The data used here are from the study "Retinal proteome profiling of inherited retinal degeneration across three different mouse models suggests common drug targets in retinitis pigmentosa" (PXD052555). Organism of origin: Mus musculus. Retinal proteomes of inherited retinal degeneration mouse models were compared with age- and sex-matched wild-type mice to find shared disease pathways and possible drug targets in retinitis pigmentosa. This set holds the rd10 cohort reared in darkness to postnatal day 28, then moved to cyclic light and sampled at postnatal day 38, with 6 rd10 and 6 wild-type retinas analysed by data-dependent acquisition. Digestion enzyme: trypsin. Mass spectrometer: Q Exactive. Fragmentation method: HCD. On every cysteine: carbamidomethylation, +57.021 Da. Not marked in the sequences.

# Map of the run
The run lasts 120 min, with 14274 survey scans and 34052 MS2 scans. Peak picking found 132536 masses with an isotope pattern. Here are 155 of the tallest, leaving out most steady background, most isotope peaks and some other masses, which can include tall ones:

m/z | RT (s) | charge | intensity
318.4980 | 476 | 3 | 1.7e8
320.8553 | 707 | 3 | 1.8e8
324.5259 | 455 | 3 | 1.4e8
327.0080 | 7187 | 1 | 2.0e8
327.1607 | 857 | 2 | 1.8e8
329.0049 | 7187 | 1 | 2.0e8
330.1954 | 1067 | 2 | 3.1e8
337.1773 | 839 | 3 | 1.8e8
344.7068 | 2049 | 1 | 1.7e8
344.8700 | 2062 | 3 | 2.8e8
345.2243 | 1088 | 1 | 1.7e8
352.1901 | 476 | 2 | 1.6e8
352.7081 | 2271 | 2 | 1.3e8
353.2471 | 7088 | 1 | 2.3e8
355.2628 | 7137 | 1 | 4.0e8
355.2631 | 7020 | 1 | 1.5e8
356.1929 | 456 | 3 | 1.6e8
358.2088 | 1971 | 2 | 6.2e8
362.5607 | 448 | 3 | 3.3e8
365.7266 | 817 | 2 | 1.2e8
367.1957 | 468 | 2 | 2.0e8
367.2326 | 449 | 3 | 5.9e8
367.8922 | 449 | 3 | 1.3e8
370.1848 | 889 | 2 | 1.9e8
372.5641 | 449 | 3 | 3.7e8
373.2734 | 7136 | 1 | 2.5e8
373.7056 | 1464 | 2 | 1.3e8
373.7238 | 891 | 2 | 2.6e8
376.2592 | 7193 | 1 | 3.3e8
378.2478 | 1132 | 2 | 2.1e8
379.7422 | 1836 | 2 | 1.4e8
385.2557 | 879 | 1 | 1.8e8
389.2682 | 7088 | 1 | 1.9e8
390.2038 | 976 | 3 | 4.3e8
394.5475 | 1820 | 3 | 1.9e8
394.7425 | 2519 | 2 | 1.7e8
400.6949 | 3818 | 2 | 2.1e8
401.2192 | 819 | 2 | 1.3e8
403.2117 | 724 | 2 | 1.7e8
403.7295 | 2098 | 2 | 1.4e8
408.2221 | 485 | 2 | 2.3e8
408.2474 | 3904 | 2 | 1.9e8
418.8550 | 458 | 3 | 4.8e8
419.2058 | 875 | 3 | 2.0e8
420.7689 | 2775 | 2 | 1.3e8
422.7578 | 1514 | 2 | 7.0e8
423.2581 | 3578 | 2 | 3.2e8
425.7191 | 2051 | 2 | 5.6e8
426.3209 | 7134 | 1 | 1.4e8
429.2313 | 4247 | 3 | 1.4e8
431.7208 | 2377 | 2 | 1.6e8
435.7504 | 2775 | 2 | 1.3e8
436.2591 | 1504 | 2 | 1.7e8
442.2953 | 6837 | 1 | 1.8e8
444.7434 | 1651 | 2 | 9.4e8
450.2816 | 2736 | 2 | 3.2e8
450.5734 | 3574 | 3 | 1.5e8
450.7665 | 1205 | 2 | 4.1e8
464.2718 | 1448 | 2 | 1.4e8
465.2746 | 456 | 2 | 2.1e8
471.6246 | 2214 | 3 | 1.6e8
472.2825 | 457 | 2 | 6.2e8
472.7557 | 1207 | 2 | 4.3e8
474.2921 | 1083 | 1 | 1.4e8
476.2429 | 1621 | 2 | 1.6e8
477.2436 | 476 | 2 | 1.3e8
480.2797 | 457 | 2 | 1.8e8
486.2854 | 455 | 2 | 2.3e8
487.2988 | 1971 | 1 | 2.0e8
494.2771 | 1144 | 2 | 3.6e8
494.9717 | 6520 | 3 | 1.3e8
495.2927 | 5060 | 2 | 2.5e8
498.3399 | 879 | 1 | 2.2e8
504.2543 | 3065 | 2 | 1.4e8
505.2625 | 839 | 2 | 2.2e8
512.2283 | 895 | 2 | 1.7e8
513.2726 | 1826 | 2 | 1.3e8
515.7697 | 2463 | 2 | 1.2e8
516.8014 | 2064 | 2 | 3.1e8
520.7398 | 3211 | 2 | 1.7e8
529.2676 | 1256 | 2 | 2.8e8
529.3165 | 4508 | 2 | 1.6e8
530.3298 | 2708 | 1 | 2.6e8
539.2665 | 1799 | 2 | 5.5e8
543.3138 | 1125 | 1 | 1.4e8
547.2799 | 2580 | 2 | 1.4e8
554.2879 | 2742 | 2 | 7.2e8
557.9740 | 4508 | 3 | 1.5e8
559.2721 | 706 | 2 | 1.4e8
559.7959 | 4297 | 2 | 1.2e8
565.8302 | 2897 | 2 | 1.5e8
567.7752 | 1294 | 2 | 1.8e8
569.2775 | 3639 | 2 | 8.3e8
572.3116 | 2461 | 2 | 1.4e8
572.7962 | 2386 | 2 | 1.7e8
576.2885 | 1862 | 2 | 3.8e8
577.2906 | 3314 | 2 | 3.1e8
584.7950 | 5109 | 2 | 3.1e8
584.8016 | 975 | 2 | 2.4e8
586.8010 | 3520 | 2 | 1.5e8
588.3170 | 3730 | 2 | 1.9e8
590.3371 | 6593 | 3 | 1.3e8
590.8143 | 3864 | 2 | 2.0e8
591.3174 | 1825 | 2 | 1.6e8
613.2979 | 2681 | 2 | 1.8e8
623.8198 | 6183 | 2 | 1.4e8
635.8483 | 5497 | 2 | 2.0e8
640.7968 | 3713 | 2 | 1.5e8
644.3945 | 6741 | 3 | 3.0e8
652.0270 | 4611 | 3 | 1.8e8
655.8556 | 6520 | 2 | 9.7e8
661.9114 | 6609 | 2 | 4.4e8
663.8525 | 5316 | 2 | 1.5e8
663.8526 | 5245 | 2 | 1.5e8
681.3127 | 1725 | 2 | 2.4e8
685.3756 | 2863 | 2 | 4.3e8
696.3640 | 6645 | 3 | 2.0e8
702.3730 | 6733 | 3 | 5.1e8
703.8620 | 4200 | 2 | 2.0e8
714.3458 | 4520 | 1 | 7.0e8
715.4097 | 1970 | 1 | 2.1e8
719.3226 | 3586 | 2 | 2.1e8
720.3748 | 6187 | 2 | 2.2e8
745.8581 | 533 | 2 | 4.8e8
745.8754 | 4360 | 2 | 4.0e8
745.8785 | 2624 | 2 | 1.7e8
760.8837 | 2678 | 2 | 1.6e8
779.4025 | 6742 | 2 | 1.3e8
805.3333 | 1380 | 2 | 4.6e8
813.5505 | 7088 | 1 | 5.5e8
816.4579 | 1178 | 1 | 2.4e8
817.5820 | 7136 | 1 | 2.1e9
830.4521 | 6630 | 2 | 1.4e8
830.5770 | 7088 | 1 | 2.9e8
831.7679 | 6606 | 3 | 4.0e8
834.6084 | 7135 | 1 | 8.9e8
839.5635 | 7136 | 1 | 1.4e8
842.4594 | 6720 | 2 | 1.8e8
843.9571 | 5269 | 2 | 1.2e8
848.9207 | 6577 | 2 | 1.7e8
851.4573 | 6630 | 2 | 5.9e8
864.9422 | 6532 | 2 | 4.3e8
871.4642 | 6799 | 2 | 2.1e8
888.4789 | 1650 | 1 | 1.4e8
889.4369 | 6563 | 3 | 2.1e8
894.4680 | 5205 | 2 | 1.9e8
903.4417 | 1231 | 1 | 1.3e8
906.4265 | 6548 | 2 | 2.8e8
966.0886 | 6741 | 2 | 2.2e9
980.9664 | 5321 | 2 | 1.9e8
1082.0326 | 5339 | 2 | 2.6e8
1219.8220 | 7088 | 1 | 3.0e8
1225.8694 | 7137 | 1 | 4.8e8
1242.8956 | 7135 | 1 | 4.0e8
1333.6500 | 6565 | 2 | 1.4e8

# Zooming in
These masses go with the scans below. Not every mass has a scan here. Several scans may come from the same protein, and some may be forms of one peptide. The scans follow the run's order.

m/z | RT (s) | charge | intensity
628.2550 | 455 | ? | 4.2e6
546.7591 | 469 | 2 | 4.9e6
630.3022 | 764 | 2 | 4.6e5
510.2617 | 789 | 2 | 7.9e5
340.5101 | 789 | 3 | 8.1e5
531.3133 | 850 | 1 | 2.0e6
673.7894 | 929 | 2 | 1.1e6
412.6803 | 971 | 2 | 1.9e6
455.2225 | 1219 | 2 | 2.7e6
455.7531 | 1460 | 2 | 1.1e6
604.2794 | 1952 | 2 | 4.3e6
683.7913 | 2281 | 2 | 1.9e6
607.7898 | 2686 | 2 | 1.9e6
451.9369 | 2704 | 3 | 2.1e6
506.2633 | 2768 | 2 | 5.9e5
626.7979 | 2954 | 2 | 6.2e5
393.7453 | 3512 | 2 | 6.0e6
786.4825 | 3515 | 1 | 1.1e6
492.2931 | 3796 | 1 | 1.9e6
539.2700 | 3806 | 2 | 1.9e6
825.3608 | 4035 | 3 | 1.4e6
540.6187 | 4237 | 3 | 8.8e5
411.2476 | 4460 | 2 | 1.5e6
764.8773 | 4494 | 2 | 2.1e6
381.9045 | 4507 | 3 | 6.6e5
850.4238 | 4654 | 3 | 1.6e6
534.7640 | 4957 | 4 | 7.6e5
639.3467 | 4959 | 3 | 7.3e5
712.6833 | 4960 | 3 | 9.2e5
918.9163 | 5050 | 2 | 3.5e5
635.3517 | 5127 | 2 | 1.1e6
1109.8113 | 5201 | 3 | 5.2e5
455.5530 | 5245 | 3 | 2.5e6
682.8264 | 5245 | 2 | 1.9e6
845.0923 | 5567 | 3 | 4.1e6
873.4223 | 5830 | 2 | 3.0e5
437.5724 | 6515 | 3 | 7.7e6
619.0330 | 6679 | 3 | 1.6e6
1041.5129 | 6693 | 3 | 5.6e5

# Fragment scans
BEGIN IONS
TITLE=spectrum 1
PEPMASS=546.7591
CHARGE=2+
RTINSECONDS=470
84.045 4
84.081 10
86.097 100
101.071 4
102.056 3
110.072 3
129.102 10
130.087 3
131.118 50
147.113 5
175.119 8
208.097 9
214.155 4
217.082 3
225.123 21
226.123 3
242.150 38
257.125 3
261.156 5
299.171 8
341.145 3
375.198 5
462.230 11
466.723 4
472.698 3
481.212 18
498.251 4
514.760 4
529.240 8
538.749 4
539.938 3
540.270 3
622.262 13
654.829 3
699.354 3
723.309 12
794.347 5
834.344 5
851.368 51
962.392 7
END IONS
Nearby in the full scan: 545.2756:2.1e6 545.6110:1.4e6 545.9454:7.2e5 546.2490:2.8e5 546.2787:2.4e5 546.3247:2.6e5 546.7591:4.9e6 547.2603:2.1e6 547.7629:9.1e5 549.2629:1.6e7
Identified fragments: y1 +K 147.113; y2 +N 261.156; y3 +N 375.198; y4 +S 462.230; y5 +C 622.262; y6 +T 723.309; y7 +A 794.347; y8 +G 851.368; b2 +LQ 242.150; b3 +G 299.171; y1-H2O 129.102; y1-NH3 130.087; y8-NH3 834.344; y9-NH3 962.392; y9-H2O++ 481.212; b2-NH3 225.123; a2 214.155; int QGA 257.125; immonium Q-NH3 84.045; immonium K-NH3 84.081; immonium L/I 86.097; immonium Q 101.071
Call: LQGATCSNNK 0.99

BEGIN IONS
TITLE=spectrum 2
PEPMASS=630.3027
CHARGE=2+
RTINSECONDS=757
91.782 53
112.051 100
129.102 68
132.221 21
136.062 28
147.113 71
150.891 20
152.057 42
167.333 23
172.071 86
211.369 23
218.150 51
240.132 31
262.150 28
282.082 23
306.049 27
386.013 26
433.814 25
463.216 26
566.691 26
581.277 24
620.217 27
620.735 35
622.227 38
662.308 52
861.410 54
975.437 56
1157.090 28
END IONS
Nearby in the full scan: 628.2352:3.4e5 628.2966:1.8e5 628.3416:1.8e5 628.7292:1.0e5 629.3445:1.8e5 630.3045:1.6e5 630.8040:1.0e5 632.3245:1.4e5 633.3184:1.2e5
Identified fragments: y1 +K 147.113; y4 +DSN 463.216; y6 +AQ 662.308; y8 +AQ 861.410; y9 +N 975.437; b2 +GN 172.071; y1-H2O 129.102; b6-NH3 581.277
Call: GNLNAQAQDSNK 0.99

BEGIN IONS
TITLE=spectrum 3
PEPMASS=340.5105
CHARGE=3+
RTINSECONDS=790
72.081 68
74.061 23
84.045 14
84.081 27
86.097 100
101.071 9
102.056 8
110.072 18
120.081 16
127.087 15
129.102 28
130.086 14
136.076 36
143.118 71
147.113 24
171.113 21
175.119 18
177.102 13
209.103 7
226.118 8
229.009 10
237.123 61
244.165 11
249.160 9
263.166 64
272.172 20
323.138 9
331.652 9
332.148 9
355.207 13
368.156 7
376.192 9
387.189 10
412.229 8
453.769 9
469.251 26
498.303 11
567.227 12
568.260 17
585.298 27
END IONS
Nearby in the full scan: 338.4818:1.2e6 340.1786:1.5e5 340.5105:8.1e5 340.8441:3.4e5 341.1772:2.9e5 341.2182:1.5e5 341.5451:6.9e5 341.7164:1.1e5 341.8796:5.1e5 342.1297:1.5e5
Identified fragments: y1 +K 147.113; y1++ 74.061; y3 +HA 355.207; y5 +TE 585.298; b2 +AV 171.113; y1-H2O 129.102; y1-NH3 130.086; a2 143.118; a3 244.165; int TEH 368.156; immonium V 72.081; immonium E-H2O 84.045; immonium K-NH3 84.081; immonium E 102.056; immonium H 110.072; immonium Y 136.076
Call: AVTYTEHAK 0.90

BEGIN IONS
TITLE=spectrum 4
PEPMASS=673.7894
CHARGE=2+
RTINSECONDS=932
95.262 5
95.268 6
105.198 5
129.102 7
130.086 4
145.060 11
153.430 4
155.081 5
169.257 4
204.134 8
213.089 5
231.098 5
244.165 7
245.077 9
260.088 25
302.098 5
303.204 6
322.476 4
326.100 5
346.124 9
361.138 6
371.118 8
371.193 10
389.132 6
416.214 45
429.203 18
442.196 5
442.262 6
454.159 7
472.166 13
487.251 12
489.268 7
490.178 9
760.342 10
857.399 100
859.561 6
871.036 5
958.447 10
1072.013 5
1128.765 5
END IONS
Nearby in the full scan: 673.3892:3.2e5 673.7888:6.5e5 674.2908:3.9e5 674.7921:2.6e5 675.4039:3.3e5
Identified fragments: y4 416.214; y5 +A 487.251; y8 +GSE 760.342; y9 +P 857.399; y9++ 429.203; y10 +T 958.447; b2 +SG 145.060; b3 +D 260.088; b4 +E 389.132; b5 +T 490.178; y1-H2O 129.102; y1-NH3 130.086; b4-H2O 371.118; b5-H2O 472.166; a4 361.138; int PG 155.081; int ET-H2O 213.089; int ET 231.098; int DE 245.077; int GDE 302.098; int DET 346.124; int PGSEA 442.196
Call: SGDETPGSEAPGDK 0.99

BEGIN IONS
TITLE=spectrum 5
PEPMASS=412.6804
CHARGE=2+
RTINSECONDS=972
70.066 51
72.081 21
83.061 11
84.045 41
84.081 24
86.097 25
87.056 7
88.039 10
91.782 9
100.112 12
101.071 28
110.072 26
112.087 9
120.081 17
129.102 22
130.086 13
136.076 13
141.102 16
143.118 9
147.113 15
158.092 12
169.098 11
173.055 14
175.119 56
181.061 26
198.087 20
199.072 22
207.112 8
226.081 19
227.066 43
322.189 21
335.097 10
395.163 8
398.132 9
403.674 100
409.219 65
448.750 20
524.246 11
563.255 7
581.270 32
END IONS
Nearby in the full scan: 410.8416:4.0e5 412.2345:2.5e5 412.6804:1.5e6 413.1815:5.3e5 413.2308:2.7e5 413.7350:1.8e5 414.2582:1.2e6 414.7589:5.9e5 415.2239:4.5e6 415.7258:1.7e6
Identified fragments: y1 +R 175.119; y2 +F 322.189; y3 +S 409.219; y4 +D 524.246; y5 +G 581.270; y1-NH3 158.092; y5-H2O 563.255; b2-H2O 226.081; b2-NH3 227.066; b4-H2O 398.132; a1 101.071; parent-H2O++ 403.674; int DG 173.055; immonium Q-NH3 84.045; immonium D 88.039; immonium R-NH3 112.087; immonium F 120.081
Call: QDGDSFR 0.99

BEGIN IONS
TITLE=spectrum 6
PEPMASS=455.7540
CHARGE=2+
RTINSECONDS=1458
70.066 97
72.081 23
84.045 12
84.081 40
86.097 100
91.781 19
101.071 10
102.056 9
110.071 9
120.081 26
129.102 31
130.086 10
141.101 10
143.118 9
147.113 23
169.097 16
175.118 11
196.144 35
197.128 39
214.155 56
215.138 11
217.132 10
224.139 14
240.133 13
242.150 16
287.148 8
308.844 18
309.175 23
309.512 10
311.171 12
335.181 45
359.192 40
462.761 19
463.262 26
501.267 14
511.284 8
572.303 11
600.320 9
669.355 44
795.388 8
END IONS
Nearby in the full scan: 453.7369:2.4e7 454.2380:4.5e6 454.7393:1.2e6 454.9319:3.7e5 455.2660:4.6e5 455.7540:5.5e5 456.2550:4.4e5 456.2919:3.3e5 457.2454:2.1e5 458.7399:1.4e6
Identified fragments: y1 +K 147.113; y3 +PD 359.192; y5 +AA 501.267; y6 +A 572.303; y7 +P 669.355; y7++ 335.181; b2 +QL 242.150; y1-H2O 129.102; y1-NH3 130.086; b2-H2O 224.139; b5-H2O 463.262; a1 101.071; a2 214.155; int PA-CO 141.101; int PA 169.097; int PAA 240.133; int PAAA 311.171; immonium P 70.066; immonium Q-NH3 84.045; immonium K-NH3 84.081; immonium L/I 86.097
Call: QLPAAAPDK 0.99

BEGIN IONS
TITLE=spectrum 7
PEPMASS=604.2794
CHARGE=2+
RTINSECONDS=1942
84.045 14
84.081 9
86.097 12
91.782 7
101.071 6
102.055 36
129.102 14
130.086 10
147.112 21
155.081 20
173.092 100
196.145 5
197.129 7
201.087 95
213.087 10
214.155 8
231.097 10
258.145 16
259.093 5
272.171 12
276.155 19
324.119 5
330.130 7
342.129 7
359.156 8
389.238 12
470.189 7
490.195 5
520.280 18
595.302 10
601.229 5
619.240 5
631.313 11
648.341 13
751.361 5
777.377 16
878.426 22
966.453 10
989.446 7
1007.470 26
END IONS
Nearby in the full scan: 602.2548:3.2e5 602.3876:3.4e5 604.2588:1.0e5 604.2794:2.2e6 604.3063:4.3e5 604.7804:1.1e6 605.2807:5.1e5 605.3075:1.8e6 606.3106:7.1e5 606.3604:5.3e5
Identified fragments: y1 +K 147.112; y2 +E 276.155; y3 +I 389.238; y4 +M 520.280; y5 +Q 648.341; y6 +E 777.377; y7 +T 878.426; y8 +E 1007.470; b2 +AE 201.087; b3 +E 330.130; y1-H2O 129.102; y1-NH3 130.086; y2-H2O 258.145; y5-NH3 631.313; y8-H2O 989.446; a2 173.092; int ET-H2O 213.087; int ET 231.097; int EE 259.093; int TEQ 359.156; int TEQM 490.195; immonium E-H2O 84.045; immonium K-NH3 84.081; immonium L/I 86.097; immonium Q 101.071; immonium E 102.055
Call: AEETEQMIEK 0.99

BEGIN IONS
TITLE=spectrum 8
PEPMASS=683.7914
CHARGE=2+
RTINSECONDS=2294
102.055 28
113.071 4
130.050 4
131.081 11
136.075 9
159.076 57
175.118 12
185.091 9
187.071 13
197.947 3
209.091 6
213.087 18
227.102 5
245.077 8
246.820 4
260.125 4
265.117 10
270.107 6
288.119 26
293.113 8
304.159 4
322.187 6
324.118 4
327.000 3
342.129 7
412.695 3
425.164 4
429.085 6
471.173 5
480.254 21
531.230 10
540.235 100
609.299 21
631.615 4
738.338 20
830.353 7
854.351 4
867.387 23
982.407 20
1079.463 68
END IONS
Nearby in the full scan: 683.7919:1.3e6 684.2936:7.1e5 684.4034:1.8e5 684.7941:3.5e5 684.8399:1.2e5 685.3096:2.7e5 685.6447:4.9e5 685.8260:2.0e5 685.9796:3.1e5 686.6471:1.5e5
Identified fragments: y1 +R 175.118; y2 +F 322.187; y4 +GT 480.254; y5 +E 609.299; y6 +E 738.338; y7 +E 867.387; y8 +D 982.407; y9 +P 1079.463; y9++ 540.235; b2 +TG 159.076; b3 +E 288.119; y9-H2O++ 531.230; b3-H2O 270.107; a2 131.081; a3 260.125; int PD-CO 185.091; int GE 187.071; int EP-H2O 209.091; int PD 213.087; int EP 227.102; int DE 245.077; int EPD-H2O 324.118; int EPD 342.129; int EPDE 471.173; immonium E 102.055
Call: TGEPDEEEGTFR 0.99

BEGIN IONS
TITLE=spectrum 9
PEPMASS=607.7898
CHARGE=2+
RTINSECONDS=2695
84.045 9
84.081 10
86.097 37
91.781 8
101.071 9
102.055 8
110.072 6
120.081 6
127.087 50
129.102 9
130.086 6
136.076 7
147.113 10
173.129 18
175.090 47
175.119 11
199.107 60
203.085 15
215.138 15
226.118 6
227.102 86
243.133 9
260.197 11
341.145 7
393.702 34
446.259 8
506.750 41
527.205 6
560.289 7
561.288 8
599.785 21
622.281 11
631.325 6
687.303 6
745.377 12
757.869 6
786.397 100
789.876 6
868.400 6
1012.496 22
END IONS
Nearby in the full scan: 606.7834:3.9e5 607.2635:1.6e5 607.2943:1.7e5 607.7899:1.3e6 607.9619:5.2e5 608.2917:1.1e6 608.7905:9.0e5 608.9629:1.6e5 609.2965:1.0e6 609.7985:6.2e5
Identified fragments: y1 +K 147.113; y2 +L 260.197; y4 +GE 446.259; y5 +D 561.288; y7 +PQ 786.397; y7++ 393.702; y9 +PE 1012.496; y9++ 506.750; b2 +AM 203.085; y1-H2O 129.102; y1-NH3 130.086; a2 175.090; int PE-CO 199.107; int EL-CO 215.138; int PQ 226.118; int PE 227.102; int EL 243.133; int PQD 341.145; immonium E-H2O 84.045; immonium K-NH3 84.081; immonium L/I 86.097; immonium Q 101.071; immonium E 102.055
Call: AMPEPQDGELK 0.99

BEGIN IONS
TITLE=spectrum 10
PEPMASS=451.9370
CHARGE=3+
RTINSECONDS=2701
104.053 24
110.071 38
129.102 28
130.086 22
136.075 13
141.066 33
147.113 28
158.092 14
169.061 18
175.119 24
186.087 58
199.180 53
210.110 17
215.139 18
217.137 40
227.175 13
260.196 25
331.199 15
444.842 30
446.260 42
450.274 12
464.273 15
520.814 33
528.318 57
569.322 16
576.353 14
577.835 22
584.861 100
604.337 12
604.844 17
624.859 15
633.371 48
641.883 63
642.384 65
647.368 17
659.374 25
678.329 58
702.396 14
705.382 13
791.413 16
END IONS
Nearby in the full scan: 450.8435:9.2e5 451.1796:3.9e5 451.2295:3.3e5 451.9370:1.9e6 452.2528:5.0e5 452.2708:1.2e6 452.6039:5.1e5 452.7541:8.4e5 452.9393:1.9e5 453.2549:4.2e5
Identified fragments: y1 +K 147.113; y9++ 528.318; y10++ +L 584.861; y11++ +N 641.883; b2 +AN 186.087; y1-H2O 129.102; y1-NH3 130.086; y10-NH3++ 576.353; y11-NH3++ 633.371; b2-NH3 169.061; a2 158.092; parent-NH3+++ 446.260; y11++ iso1 642.384
Call: ANLSLLRRPGEK 0.90

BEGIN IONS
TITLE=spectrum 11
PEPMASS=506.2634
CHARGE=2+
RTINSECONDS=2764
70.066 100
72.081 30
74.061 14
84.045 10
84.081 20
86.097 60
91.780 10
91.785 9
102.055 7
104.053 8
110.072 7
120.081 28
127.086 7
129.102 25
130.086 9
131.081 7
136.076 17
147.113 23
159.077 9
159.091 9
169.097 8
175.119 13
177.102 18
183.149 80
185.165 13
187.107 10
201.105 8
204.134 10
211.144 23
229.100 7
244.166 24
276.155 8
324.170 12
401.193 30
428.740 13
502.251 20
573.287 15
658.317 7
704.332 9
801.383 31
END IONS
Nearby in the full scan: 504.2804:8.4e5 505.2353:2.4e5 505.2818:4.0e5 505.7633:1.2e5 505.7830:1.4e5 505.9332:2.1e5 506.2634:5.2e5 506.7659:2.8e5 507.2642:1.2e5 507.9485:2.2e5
Identified fragments: y1 +K 147.113; y2 +E 276.155; y4 +PE 502.251; y5 +A 573.287; y6 +M 704.332; y7 +P 801.383; y7++ 401.193; b2 +PL 211.144; y1-H2O 129.102; y1-NH3 130.086; a2 183.149; int AP 169.097; int PM-CO 201.105; int PM 229.100; immonium P 70.066; immonium E-H2O 84.045; immonium K-NH3 84.081; immonium L/I 86.097; immonium E 102.055; immonium M 104.053
Call: PLPMAPEEK 0.99

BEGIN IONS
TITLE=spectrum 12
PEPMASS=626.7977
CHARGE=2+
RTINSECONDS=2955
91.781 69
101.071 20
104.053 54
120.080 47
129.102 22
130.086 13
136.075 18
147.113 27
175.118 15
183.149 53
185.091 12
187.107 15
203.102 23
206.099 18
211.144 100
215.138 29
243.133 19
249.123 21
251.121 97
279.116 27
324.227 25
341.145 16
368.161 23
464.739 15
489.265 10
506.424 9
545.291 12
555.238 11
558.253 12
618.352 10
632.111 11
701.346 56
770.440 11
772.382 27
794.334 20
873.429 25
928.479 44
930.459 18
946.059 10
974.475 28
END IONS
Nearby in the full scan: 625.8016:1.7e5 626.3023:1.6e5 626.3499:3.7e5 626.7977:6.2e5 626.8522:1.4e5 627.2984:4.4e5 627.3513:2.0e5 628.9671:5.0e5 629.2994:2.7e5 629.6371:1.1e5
Identified fragments: y1 +K 147.113; y4 +QVD 489.265; y6 +PD 701.346; y7 +A 772.382; y8 +T 873.429; y9 +T 974.475; b2 +MF 279.116; y1-H2O 129.102; y1-NH3 130.086; a2 251.121; int PDQ 341.145; int PDQVD 555.238; immonium Q 101.071; immonium M 104.053; immonium F 120.080
Call: MFTTAPDQVDK 0.99

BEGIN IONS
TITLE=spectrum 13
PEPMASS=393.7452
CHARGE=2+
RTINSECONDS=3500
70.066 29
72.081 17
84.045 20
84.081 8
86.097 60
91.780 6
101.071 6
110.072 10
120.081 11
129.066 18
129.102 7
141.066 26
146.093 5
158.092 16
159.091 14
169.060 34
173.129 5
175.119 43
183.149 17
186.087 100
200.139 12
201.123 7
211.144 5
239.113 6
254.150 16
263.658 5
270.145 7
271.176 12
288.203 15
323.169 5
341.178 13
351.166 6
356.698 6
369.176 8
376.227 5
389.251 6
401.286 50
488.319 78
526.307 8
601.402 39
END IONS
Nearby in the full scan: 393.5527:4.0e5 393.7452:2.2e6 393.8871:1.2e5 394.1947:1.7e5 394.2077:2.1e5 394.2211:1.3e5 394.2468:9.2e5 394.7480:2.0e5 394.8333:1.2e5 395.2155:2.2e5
Identified fragments: y1 +R 175.119; y2 +L 288.203; y3 +L 401.286; y4 +S 488.319; y5 +L 601.402; b2 +AN 186.087; b2-NH3 169.060; b4-NH3 369.176; a2 158.092; a3 271.176; int LS-CO 173.129; int LS 201.123; immonium L/I 86.097
Call: ANLSLLR 0.98

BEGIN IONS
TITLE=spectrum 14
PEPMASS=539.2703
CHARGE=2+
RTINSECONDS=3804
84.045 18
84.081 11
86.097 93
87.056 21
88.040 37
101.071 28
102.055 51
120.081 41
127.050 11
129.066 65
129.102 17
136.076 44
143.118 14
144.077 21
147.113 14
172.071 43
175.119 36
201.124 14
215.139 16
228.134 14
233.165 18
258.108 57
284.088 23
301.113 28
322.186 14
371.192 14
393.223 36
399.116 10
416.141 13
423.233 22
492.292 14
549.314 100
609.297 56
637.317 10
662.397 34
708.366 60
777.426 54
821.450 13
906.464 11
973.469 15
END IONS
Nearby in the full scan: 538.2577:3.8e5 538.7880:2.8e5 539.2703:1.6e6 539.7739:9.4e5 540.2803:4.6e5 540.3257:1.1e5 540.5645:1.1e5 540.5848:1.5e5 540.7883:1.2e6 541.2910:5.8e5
Identified fragments: y1 +R 175.119; y2 +F 322.186; y3 +A 393.223; y4 +V 492.292; y5 +G 549.314; y6 +L 662.397; y7 +D 777.426; y8 +E 906.464; b2 +NG 172.071; b3 +E 301.113; b4 +D 416.141; b3-NH3 284.088; b4-NH3 399.116; a1 87.056; a2 144.077; int GVA 228.134; immonium E-H2O 84.045; immonium L/I 86.097; immonium D 88.040; immonium E 102.055; immonium F 120.081
Call: NGEDLGVAFR 0.99

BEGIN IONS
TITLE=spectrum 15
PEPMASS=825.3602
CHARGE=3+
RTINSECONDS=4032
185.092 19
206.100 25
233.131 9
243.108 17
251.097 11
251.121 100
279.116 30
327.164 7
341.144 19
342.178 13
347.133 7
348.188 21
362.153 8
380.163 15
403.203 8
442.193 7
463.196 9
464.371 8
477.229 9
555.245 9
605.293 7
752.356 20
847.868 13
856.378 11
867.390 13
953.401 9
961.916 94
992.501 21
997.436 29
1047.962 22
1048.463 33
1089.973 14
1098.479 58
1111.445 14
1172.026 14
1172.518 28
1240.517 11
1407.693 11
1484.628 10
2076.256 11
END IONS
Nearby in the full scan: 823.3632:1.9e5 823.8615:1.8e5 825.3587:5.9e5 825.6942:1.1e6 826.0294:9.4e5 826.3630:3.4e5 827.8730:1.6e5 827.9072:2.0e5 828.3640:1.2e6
Identified fragments: y3 +SNK 348.188; y4 +E 477.229; y5 +Q 605.293; y6 +F 752.356; y7 +D 867.390; y9 +DE 1111.445; y10 +E 1240.517; y16++ 961.916; y17++ +A 997.436; y18++ +T 1047.962; y19++ +T 1098.479; y20++ +F 1172.026; b2 +MF 279.116; b3 +T 380.163; y16-NH3++ 953.401; y19-NH3++ 1089.973; b3-H2O 362.153; b4-H2O 463.196; a2 251.121; int PDQ 341.144; y18++ iso1 1048.463; y20++ iso1 1172.518
Call: MFTTAPDQVDKEDEDFQESNK 0.99

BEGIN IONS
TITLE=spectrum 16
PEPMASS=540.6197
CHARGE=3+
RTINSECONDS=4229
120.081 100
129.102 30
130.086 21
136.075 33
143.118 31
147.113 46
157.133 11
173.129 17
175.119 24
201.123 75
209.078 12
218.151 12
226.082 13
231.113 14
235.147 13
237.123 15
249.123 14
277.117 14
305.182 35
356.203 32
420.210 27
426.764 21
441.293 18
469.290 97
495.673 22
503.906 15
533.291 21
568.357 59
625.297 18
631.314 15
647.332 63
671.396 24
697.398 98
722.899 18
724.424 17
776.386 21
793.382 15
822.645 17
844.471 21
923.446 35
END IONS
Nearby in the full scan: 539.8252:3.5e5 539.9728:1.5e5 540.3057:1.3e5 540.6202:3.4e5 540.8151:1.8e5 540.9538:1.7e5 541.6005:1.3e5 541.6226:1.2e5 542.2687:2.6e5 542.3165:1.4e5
Identified fragments: y1 +K 147.113; y2 +A 218.151; y3 +S 305.182; y4 +D 420.210; y5 +I 533.291; y6 +N 647.332; y7 +E 776.386; y8 +F 923.446; b3 +RQA 356.203; b4 +L 469.290; b4++ 235.147; b5 +V 568.357; b6 +E 697.398; b7 +F 844.471; y1-H2O 129.102; y1-NH3 130.086; y2-NH3 201.123; a4 441.293; int EF-CO 249.123; int EF 277.117; immonium F 120.081
Call: RQALVEFENIDSAK 0.99

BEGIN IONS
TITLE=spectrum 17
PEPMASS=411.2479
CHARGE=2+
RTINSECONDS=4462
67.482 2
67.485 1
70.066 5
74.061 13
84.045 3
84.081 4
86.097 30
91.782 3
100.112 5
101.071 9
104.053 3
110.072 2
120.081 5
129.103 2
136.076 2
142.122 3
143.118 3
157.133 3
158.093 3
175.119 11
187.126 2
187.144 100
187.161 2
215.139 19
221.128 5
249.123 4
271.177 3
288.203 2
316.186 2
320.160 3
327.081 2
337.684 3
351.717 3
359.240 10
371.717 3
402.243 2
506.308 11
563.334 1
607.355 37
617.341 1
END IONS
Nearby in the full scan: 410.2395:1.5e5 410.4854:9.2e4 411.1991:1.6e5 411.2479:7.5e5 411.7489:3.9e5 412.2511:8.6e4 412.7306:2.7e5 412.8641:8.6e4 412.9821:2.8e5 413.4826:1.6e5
Identified fragments: y1 +R 175.119; y2 +L 288.203; y3 +A 359.240; y4 +F 506.308; y5 +T 607.355; b2 +TL 215.139; b3 +T 316.186; y1-NH3 158.093; y2-NH3 271.177; y6-H2O++ 351.717; a1 74.061; a2 187.144; parent-H2O++ 402.243; int TF-CO 221.128; int TF 249.123; int TFA 320.160; immonium L/I 86.097; immonium F 120.081
Call: TLTFALR 0.99

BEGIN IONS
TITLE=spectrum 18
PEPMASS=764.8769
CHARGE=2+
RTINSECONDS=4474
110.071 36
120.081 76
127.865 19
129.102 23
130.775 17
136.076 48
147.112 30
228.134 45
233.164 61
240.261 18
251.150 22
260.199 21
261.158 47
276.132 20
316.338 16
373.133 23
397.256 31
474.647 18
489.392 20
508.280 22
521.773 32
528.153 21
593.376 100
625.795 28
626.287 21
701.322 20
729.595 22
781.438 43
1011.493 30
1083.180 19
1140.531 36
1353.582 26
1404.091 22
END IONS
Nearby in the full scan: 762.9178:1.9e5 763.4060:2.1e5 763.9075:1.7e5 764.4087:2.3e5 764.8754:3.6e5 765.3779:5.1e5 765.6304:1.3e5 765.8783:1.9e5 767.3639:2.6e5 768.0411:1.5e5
Identified fragments: no assignments
Call: no reliable match

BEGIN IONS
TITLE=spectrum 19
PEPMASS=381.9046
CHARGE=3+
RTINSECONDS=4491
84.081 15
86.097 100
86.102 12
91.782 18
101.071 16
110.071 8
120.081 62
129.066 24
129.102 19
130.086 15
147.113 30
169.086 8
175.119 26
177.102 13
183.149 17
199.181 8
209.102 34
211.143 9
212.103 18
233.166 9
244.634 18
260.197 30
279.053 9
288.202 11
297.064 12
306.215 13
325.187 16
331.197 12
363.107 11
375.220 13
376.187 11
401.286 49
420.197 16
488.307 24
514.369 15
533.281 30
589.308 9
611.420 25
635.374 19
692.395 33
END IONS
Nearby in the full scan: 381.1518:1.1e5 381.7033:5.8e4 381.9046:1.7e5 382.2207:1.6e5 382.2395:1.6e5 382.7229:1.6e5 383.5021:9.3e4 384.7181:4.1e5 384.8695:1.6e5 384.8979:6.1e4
Identified fragments: y1 +R 175.119; y2 +I 288.202; y3 +L 401.286; y4 +I 514.369; y5 +P 611.420; y5++ 306.215; b2 +AH 209.102; b4 +PN 420.197; b5 +L 533.281; int PNL 325.187; immonium L/I 86.097; immonium H 110.071
Call: AHPNLPILIR 0.99

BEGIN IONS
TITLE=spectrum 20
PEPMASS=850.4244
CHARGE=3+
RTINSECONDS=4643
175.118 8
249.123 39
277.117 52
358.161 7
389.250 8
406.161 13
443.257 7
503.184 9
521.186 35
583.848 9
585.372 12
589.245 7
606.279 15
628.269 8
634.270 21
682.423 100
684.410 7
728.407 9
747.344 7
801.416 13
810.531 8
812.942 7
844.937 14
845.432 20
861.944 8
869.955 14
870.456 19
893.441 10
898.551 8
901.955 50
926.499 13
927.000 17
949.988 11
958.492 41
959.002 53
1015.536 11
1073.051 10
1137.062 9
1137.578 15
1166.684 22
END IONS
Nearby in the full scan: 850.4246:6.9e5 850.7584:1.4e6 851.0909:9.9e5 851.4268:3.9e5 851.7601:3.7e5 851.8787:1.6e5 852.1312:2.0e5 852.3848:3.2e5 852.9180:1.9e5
Identified fragments: y1 +R 175.118; y3 +TL 389.250; y5 +PV 585.372; y6 +P 682.423; y11 1166.684; y11++ 583.848; y15++ 801.416; y16++ +S 844.937; y17++ +N 901.955; y18++ +I 958.492; y21++ +EDI 1137.062; b2 +FE 277.117; b3 +E 406.161; b4 +D 521.186; b5 +I 634.270; b6 +I 747.344; y17-CH4SO++ 869.955; y17-NH3++ 893.441; y18-CH4SO++ 926.499; y18-NH3++ 949.988; a2 249.123; a5 606.279; int EDI 358.161; y16++ iso1 845.432; y17-CH4SO++ iso1 870.456; y18-CH4SO++ iso1 927.000
Call: FEEDIINSM[Oxidation]SNSPATSKPPVTLR 0.99

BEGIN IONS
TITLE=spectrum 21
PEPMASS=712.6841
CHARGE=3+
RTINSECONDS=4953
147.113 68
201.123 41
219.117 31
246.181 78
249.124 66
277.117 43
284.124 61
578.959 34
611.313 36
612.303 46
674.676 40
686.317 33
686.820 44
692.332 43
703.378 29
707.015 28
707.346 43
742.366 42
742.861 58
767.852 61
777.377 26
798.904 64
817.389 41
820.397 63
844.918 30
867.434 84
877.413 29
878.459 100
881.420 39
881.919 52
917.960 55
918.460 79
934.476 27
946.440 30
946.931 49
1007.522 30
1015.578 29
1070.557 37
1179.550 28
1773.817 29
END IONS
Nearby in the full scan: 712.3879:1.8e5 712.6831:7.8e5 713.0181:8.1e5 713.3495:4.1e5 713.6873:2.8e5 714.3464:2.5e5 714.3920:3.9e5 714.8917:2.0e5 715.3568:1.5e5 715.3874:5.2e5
Identified fragments: y1 +K 147.113; y2 +V 246.181; y10++ 611.313; y12++ +FD 742.366; y13++ +L 798.904; y14++ +H 867.434; y15++ +T 917.960; b12++ 686.317; b13++ +Y 767.852; b14++ +V 817.389; b15++ +Q 881.420; b3-H2O 284.124; parent-NH3+++ 707.015; b12++ iso1 686.820; parent-NH3+++ iso1 707.346; y12++ iso1 742.861; b15++ iso1 881.919; y15++ iso1 918.460
Call: DSVTHLFDRNADYVQEVK 0.99

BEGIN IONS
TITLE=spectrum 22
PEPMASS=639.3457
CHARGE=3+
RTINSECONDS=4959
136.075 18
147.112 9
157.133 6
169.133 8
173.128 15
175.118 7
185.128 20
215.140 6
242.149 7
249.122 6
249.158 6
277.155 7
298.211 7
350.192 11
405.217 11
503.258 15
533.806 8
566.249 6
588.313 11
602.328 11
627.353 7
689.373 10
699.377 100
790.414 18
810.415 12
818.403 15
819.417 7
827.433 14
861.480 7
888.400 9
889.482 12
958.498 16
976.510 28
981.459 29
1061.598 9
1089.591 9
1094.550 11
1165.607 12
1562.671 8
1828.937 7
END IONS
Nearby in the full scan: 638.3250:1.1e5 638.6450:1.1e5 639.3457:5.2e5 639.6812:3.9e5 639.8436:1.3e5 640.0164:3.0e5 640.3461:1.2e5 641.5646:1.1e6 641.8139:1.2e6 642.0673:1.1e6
Identified fragments: y1 +R 175.118; y4 +QEA 503.258; y5 +V 602.328; y6 +P 699.377; y6++ 350.192; y7 +Q 827.433; b5 627.353; b6 +Y 790.414; b7 +V 889.482; b8 +S 976.510; b9 +I 1089.591; y7-NH3 810.415; y7-H2O++ 405.217; b4-NH3++ 249.122; b8-H2O 958.498; a2 215.140; a7 861.480; a9 1061.598; int IQ 242.149; int LY-CO 249.158; int LY 277.155; immonium Y 136.075
Call: EIRDLYVSIQPVQEAR 0.99
Apparently also in the isolation window: IALYETPTGWK, charge 2, m/z 639.84; its peaks: y1 147.112; b2 185.128; b3 298.211; y5 588.313; y7 818.403; y9 1094.550

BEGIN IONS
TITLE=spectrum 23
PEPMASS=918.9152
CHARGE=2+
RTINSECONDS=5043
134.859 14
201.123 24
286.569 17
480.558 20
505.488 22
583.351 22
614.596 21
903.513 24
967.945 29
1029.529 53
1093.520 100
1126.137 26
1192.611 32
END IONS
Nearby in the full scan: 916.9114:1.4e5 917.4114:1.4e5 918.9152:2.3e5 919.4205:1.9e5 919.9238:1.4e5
Identified fragments: y9 1093.520; y10 +V 1192.611; y9-CH4SO 1029.529; a2 201.123
Call: EVEGDDVPESIMLEM[Oxidation]K 0.30; alternatively EVEGDDVPESIM[Oxidation]LEMK 0.30; alternatively something unlisted 0.40
These differ only in where the modification sits.

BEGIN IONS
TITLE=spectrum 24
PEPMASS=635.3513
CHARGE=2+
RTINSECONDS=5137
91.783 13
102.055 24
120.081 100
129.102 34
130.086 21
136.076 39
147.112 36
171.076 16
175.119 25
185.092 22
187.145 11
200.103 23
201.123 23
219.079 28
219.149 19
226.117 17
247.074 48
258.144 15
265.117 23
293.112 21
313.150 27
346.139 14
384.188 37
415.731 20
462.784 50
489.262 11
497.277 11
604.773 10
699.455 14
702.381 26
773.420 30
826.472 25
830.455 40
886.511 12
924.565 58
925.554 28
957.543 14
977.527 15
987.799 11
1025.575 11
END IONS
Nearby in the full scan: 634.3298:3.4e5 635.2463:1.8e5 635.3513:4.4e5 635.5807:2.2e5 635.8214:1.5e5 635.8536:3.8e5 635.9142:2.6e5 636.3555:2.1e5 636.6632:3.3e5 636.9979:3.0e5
Identified fragments: y1 +R 175.119; y7 702.381; y8 +A 773.420; y9 +L 886.511; y10 +A 957.543; b2 +[Acetyl]-AA 185.092; b3 +Q 313.150; b4 +A 384.188; b5 +L 497.277; int VAS 258.144
Call: [Acetyl]-AAQALAAQAVASR 0.99

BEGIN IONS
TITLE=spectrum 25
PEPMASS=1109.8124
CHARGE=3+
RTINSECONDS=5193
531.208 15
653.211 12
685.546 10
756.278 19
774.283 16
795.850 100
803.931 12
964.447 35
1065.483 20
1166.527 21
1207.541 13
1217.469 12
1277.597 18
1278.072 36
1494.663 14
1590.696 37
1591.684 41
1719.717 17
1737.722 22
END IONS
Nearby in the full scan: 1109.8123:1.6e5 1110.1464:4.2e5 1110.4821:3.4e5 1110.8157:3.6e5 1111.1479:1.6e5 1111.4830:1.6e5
Identified fragments: y8 1065.483; y9 +T 1166.527; y13 1590.696; y13++ 795.850; y23++ 1277.597; b5 531.208; b7 +NE 774.283; b17 1737.722; b7-H2O 756.278; b16-H2O 1591.684; b17-H2O 1719.717
Call: EGDTQNEPSGEAHSLGQPPDDTPYEWDLDK 0.60; alternatively something unlisted 0.40

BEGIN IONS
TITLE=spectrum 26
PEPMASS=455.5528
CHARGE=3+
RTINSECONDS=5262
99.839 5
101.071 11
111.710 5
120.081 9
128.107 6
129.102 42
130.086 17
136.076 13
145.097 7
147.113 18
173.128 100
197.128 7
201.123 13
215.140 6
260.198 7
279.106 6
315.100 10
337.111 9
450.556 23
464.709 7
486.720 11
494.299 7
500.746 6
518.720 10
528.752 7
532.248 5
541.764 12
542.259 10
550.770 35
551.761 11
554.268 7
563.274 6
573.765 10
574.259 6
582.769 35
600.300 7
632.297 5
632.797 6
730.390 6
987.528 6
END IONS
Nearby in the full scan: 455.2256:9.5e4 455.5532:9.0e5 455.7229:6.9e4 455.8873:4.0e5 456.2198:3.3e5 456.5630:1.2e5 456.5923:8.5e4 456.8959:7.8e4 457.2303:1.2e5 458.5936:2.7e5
Identified fragments: y1 +K 147.113; y2 +L 260.198; y4 +YA 494.299; y9++ 532.248; y10++ +T 582.769; y11++ +V 632.297; b2 +TV 201.123; y1-H2O 129.102; y1-NH3 130.086; y10-CH4SO++ 550.770; y10-H2O++ 573.765; y10-NH3++ 574.259; y11-CH4SO++ 600.300; a2 173.128; immonium Y 136.076; y11++ iso1 632.797
Call: TVTAM[Oxidation]DVVYALK, carrying a calcium ion in place of two protons (+37.947 Da) at an undetermined site 0.90

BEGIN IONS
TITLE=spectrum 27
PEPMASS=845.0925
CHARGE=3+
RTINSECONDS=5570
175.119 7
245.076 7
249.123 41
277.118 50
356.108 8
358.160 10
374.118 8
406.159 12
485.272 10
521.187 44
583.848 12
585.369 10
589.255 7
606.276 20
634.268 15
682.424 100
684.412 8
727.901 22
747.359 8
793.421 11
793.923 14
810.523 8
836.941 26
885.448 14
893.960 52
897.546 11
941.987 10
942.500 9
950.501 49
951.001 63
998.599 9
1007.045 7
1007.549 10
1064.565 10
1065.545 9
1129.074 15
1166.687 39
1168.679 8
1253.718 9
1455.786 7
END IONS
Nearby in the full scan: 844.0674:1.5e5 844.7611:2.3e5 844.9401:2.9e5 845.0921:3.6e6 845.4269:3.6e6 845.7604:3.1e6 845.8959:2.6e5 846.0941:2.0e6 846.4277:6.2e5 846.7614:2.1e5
Against scan 20, the neutral mass is about 16.00 Da lighter. Shared peaks include scan 20's b4, b5, b6, y1, y5, y6, y11 and y11++. Moved by the same mass, divided by the ion's charge: scan 20's y15++ to 793.421, y16++ to 836.941, y17++ to 893.960, y18++ to 950.501, y21++ to 1129.074.
Identified fragments: y1 +R 175.119; y5 585.369; y6 +P 682.424; y7 +K 810.523; y8 +S 897.546; y9 +T 998.599; y11 +PA 1166.687; y11++ 583.848; y12 +S 1253.718; y14++ +SN 727.901; y15++ +M 793.421; y16++ +S 836.941; y17++ +N 893.960; y18++ +I 950.501; y19++ +I 1007.045; y20++ +D 1064.565; y21++ +E 1129.074; b2 +FE 277.118; b3 +E 406.159; b4 +D 521.187; b5 +I 634.268; b6 +I 747.359; y17-NH3++ 885.448; y18-NH3++ 941.987; a2 249.123; a5 606.276; int ED 245.076; int EED-H2O 356.108; int EDI 358.160; int EED 374.118; int PATSK 485.272; y15++ iso1 793.923; y18++ iso1 951.001; y19++ iso1 1007.549
Call: FEEDIINSMSNSPATSKPPVTLR 0.99

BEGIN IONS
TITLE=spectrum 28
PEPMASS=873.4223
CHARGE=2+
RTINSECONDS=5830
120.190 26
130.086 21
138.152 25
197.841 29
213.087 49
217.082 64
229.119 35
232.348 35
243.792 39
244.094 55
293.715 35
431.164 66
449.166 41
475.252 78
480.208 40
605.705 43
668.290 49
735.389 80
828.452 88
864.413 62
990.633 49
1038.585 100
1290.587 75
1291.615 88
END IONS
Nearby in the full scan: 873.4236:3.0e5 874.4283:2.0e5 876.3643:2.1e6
Identified fragments: y5 475.252; y12 1290.587; b2 +QD 244.094; y1-NH3 130.086; parent-H2O++ 864.413
Call: QDIVSVLEEEEPSSGK 0.60; alternatively something unlisted 0.40

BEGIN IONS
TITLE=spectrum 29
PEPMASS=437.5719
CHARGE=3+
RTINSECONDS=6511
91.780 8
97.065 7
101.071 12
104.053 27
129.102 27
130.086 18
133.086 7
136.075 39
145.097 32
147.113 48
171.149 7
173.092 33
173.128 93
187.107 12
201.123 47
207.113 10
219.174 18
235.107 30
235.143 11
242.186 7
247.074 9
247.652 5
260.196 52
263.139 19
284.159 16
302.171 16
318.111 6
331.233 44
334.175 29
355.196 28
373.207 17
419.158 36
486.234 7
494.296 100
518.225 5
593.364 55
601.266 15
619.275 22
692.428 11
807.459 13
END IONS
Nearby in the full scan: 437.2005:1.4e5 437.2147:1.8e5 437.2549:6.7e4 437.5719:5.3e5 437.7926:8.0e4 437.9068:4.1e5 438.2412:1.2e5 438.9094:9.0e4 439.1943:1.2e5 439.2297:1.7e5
Relative to scan 26, this peptide measures about 53.94 Da lighter. The peaks in common include scan 26's b2, y1, y2 and y4.
Identified fragments: y1 +K 147.113; y2 +L 260.196; y3 +A 331.233; y4 +Y 494.296; y4++ 247.652; y5 +V 593.364; y6 +V 692.428; y7 +D 807.459; b2 +TV 201.123; b3 +T 302.171; b4 +A 373.207; b6 +MD 619.275; y1-H2O 129.102; y1-NH3 130.086; y2-H2O 242.186; b3-H2O 284.159; b4-H2O 355.196; b5-H2O 486.234; b6-H2O 601.266; a2 173.128; int TA-CO 145.097; int TA 173.092; int YA-CO 207.113; int YA 235.107; int VY-CO 235.143; int MD 247.074; int VY 263.139; int AMD 318.111; int VYA 334.175; int TAMD 419.158; immonium M 104.053; immonium Y 136.075
Call: TVTAMDVVYALK 0.99

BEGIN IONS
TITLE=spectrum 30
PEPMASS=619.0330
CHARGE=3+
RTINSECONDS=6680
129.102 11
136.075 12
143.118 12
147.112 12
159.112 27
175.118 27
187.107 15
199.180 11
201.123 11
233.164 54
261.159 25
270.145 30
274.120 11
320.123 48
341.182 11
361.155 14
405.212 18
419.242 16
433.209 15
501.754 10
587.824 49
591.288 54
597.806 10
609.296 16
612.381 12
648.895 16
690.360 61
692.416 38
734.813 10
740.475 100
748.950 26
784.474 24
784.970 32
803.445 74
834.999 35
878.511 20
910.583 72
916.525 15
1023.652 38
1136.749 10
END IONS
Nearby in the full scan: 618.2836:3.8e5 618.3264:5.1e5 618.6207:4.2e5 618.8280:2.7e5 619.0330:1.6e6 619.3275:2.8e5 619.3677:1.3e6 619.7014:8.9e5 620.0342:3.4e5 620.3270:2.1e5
Identified fragments: y1 +K 147.112; y6 740.475; y8 +GL 910.583; y9 +L 1023.652; y10 +L 1136.749; y11++ +C 648.895; y12++ +S 692.416; y13++ +L 748.950; y14++ +A 784.474; y15++ +T 834.999; y16++ +S 878.511; b2 +VS 187.107; y1-H2O 129.102; b3-H2O 270.145; b4-H2O 341.182; a2 159.112; int LS 201.123; int CL 274.120; int LSC 361.155; y14++ iso1 784.970
Call: VSTALSCLLGLPLRVQK 0.99

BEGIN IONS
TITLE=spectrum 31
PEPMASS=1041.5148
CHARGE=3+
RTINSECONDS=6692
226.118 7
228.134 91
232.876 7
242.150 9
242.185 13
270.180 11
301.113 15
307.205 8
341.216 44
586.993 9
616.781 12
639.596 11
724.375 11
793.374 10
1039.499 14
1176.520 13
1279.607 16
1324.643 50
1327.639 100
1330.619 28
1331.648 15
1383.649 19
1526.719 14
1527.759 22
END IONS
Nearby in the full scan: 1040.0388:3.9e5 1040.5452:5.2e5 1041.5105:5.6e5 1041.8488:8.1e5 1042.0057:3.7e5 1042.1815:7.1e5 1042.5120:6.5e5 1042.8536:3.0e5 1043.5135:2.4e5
Identified fragments: y11 1324.643; y22++ 1327.639; b2 +NI 228.134; b3 +I 341.216; int QP 226.118; int IQ 242.150
Call: NIIQPPSCVLHYYNVPLCVTEETFTK 0.60; alternatively something unlisted 0.40

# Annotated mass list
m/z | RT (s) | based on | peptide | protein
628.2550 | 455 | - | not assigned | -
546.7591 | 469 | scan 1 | LQGATCSNNK | Dync1h1
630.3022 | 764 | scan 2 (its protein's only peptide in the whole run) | GNLNAQAQDSNK | Ankrd33b (rests on one peptide)
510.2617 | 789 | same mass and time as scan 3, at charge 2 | AVTYTEHAK | H4c1
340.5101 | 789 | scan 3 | AVTYTEHAK | H4c1
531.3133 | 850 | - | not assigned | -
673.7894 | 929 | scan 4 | SGDETPGSEAPGDK | Hnrnpul2
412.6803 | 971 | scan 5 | QDGDSFR | Dync1h1
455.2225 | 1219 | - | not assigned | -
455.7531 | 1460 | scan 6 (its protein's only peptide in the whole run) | QLPAAAPDK | Arpp19 (rests on one peptide)
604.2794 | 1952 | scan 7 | AEETEQMIEK | Vat1l
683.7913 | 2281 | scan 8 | TGEPDEEEGTFR | Fxyd1
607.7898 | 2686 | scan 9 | AMPEPQDGELK | Vat1l
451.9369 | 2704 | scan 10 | ANLSLLRRPGEK | Sfpq
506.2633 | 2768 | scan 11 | PLPMAPEEK | Pak3
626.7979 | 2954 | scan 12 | MFTTAPDQVDK | Cp
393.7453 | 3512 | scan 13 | ANLSLLR | Sfpq
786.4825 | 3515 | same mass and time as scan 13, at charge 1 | ANLSLLR | Sfpq
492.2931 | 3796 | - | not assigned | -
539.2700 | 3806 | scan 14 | NGEDLGVAFR | Hnrnpul2
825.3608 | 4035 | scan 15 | MFTTAPDQVDKEDEDFQESNK | Cp
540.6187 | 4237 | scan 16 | RQALVEFENIDSAK | Hnrnpll
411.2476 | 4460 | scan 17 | TLTFALR | Dcps
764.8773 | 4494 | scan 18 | not assigned | -
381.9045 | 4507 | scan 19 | AHPNLPILIR | Ndufa2
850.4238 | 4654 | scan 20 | FEEDIINSM[Oxidation]SNSPATSKPPVTLR | Pcbp3
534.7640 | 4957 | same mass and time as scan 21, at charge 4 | DSVTHLFDRNADYVQEVK | Vat1l
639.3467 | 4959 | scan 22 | EIRDLYVSIQPVQEAR | RtcA
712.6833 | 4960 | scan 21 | DSVTHLFDRNADYVQEVK | Vat1l
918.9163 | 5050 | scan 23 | EVEGDDVPESIMLEM[Oxidation]K (only a guess) | Hnrnpul2, if the peptide is right
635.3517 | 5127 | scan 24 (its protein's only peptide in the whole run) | [Acetyl]-AAQALAAQAVASR | Tars3 (rests on one peptide)
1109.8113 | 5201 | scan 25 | EGDTQNEPSGEAHSLGQPPDDTPYEWDLDK (uncertain) | Htatsf1, if the peptide is right
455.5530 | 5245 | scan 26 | TVTAM[Oxidation]DVVYALK plus a calcium ion in place of two protons (+37.947 Da), site not determined | H4c1
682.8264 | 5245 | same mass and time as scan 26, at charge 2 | TVTAM[Oxidation]DVVYALK, carrying a calcium ion in place of two protons (+37.947 Da) at an undetermined site | H4c1
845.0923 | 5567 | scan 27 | FEEDIINSMSNSPATSKPPVTLR | Pcbp3
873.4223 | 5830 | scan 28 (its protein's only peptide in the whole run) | QDIVSVLEEEEPSSGK (uncertain) | Zfp37, if the peptide is right (rests on one peptide)
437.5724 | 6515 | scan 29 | TVTAMDVVYALK | H4c1
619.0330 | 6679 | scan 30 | VSTALSCLLGLPLRVQK | RtcA
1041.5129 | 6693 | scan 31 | NIIQPPSCVLHYYNVPLCVTEETFTK (uncertain) | Hnrnpll, if the peptide is right

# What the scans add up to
- Scans 1 and 5: 2 peptides of Cytoplasmic dynein 1 heavy chain 1 (Dync1h1, Q9JHU4). These scans cover residues 682-688 and 4563-4572 of its 4644 residues.
- Scans 3, 26 and 29: 2 peptides of Histone H4 (H4c1, P62806). These scans cover residues 70-78 and 81-92 of its 103 residues.
- Scans 4 and 14: 2 peptides of Heterogeneous nuclear ribonucleoprotein U-like protein 2 (Hnrnpul2, Q00PI9). These scans cover residues 159-172 and 377-386 of its 745 residues. Scan 23 may belong here too.
- Scans 7, 9 and 21: 3 peptides of Synaptic vesicle membrane protein VAT-1 homolog-like (Vat1l, Q80TB8). These scans cover residues 9-18, 60-70 and 221-238 of its 417 residues.
- Scans 10 and 13: 2 peptides of Splicing factor, proline- and glutamine-rich (Sfpq, Q8VIJ6). These scans cover residues 272-283 of its 699 residues.
- Scans 12 and 15: 2 peptides of Ceruloplasmin (Cp, Q61147). These scans cover residues 594-614 of its 1061 residues.
- Scans 22 and 30: 2 peptides of RNA 3'-terminal phosphate cyclase (RtcA, Q9D7H3). These scans cover residues 22-38 and 221-236 of its 366 residues.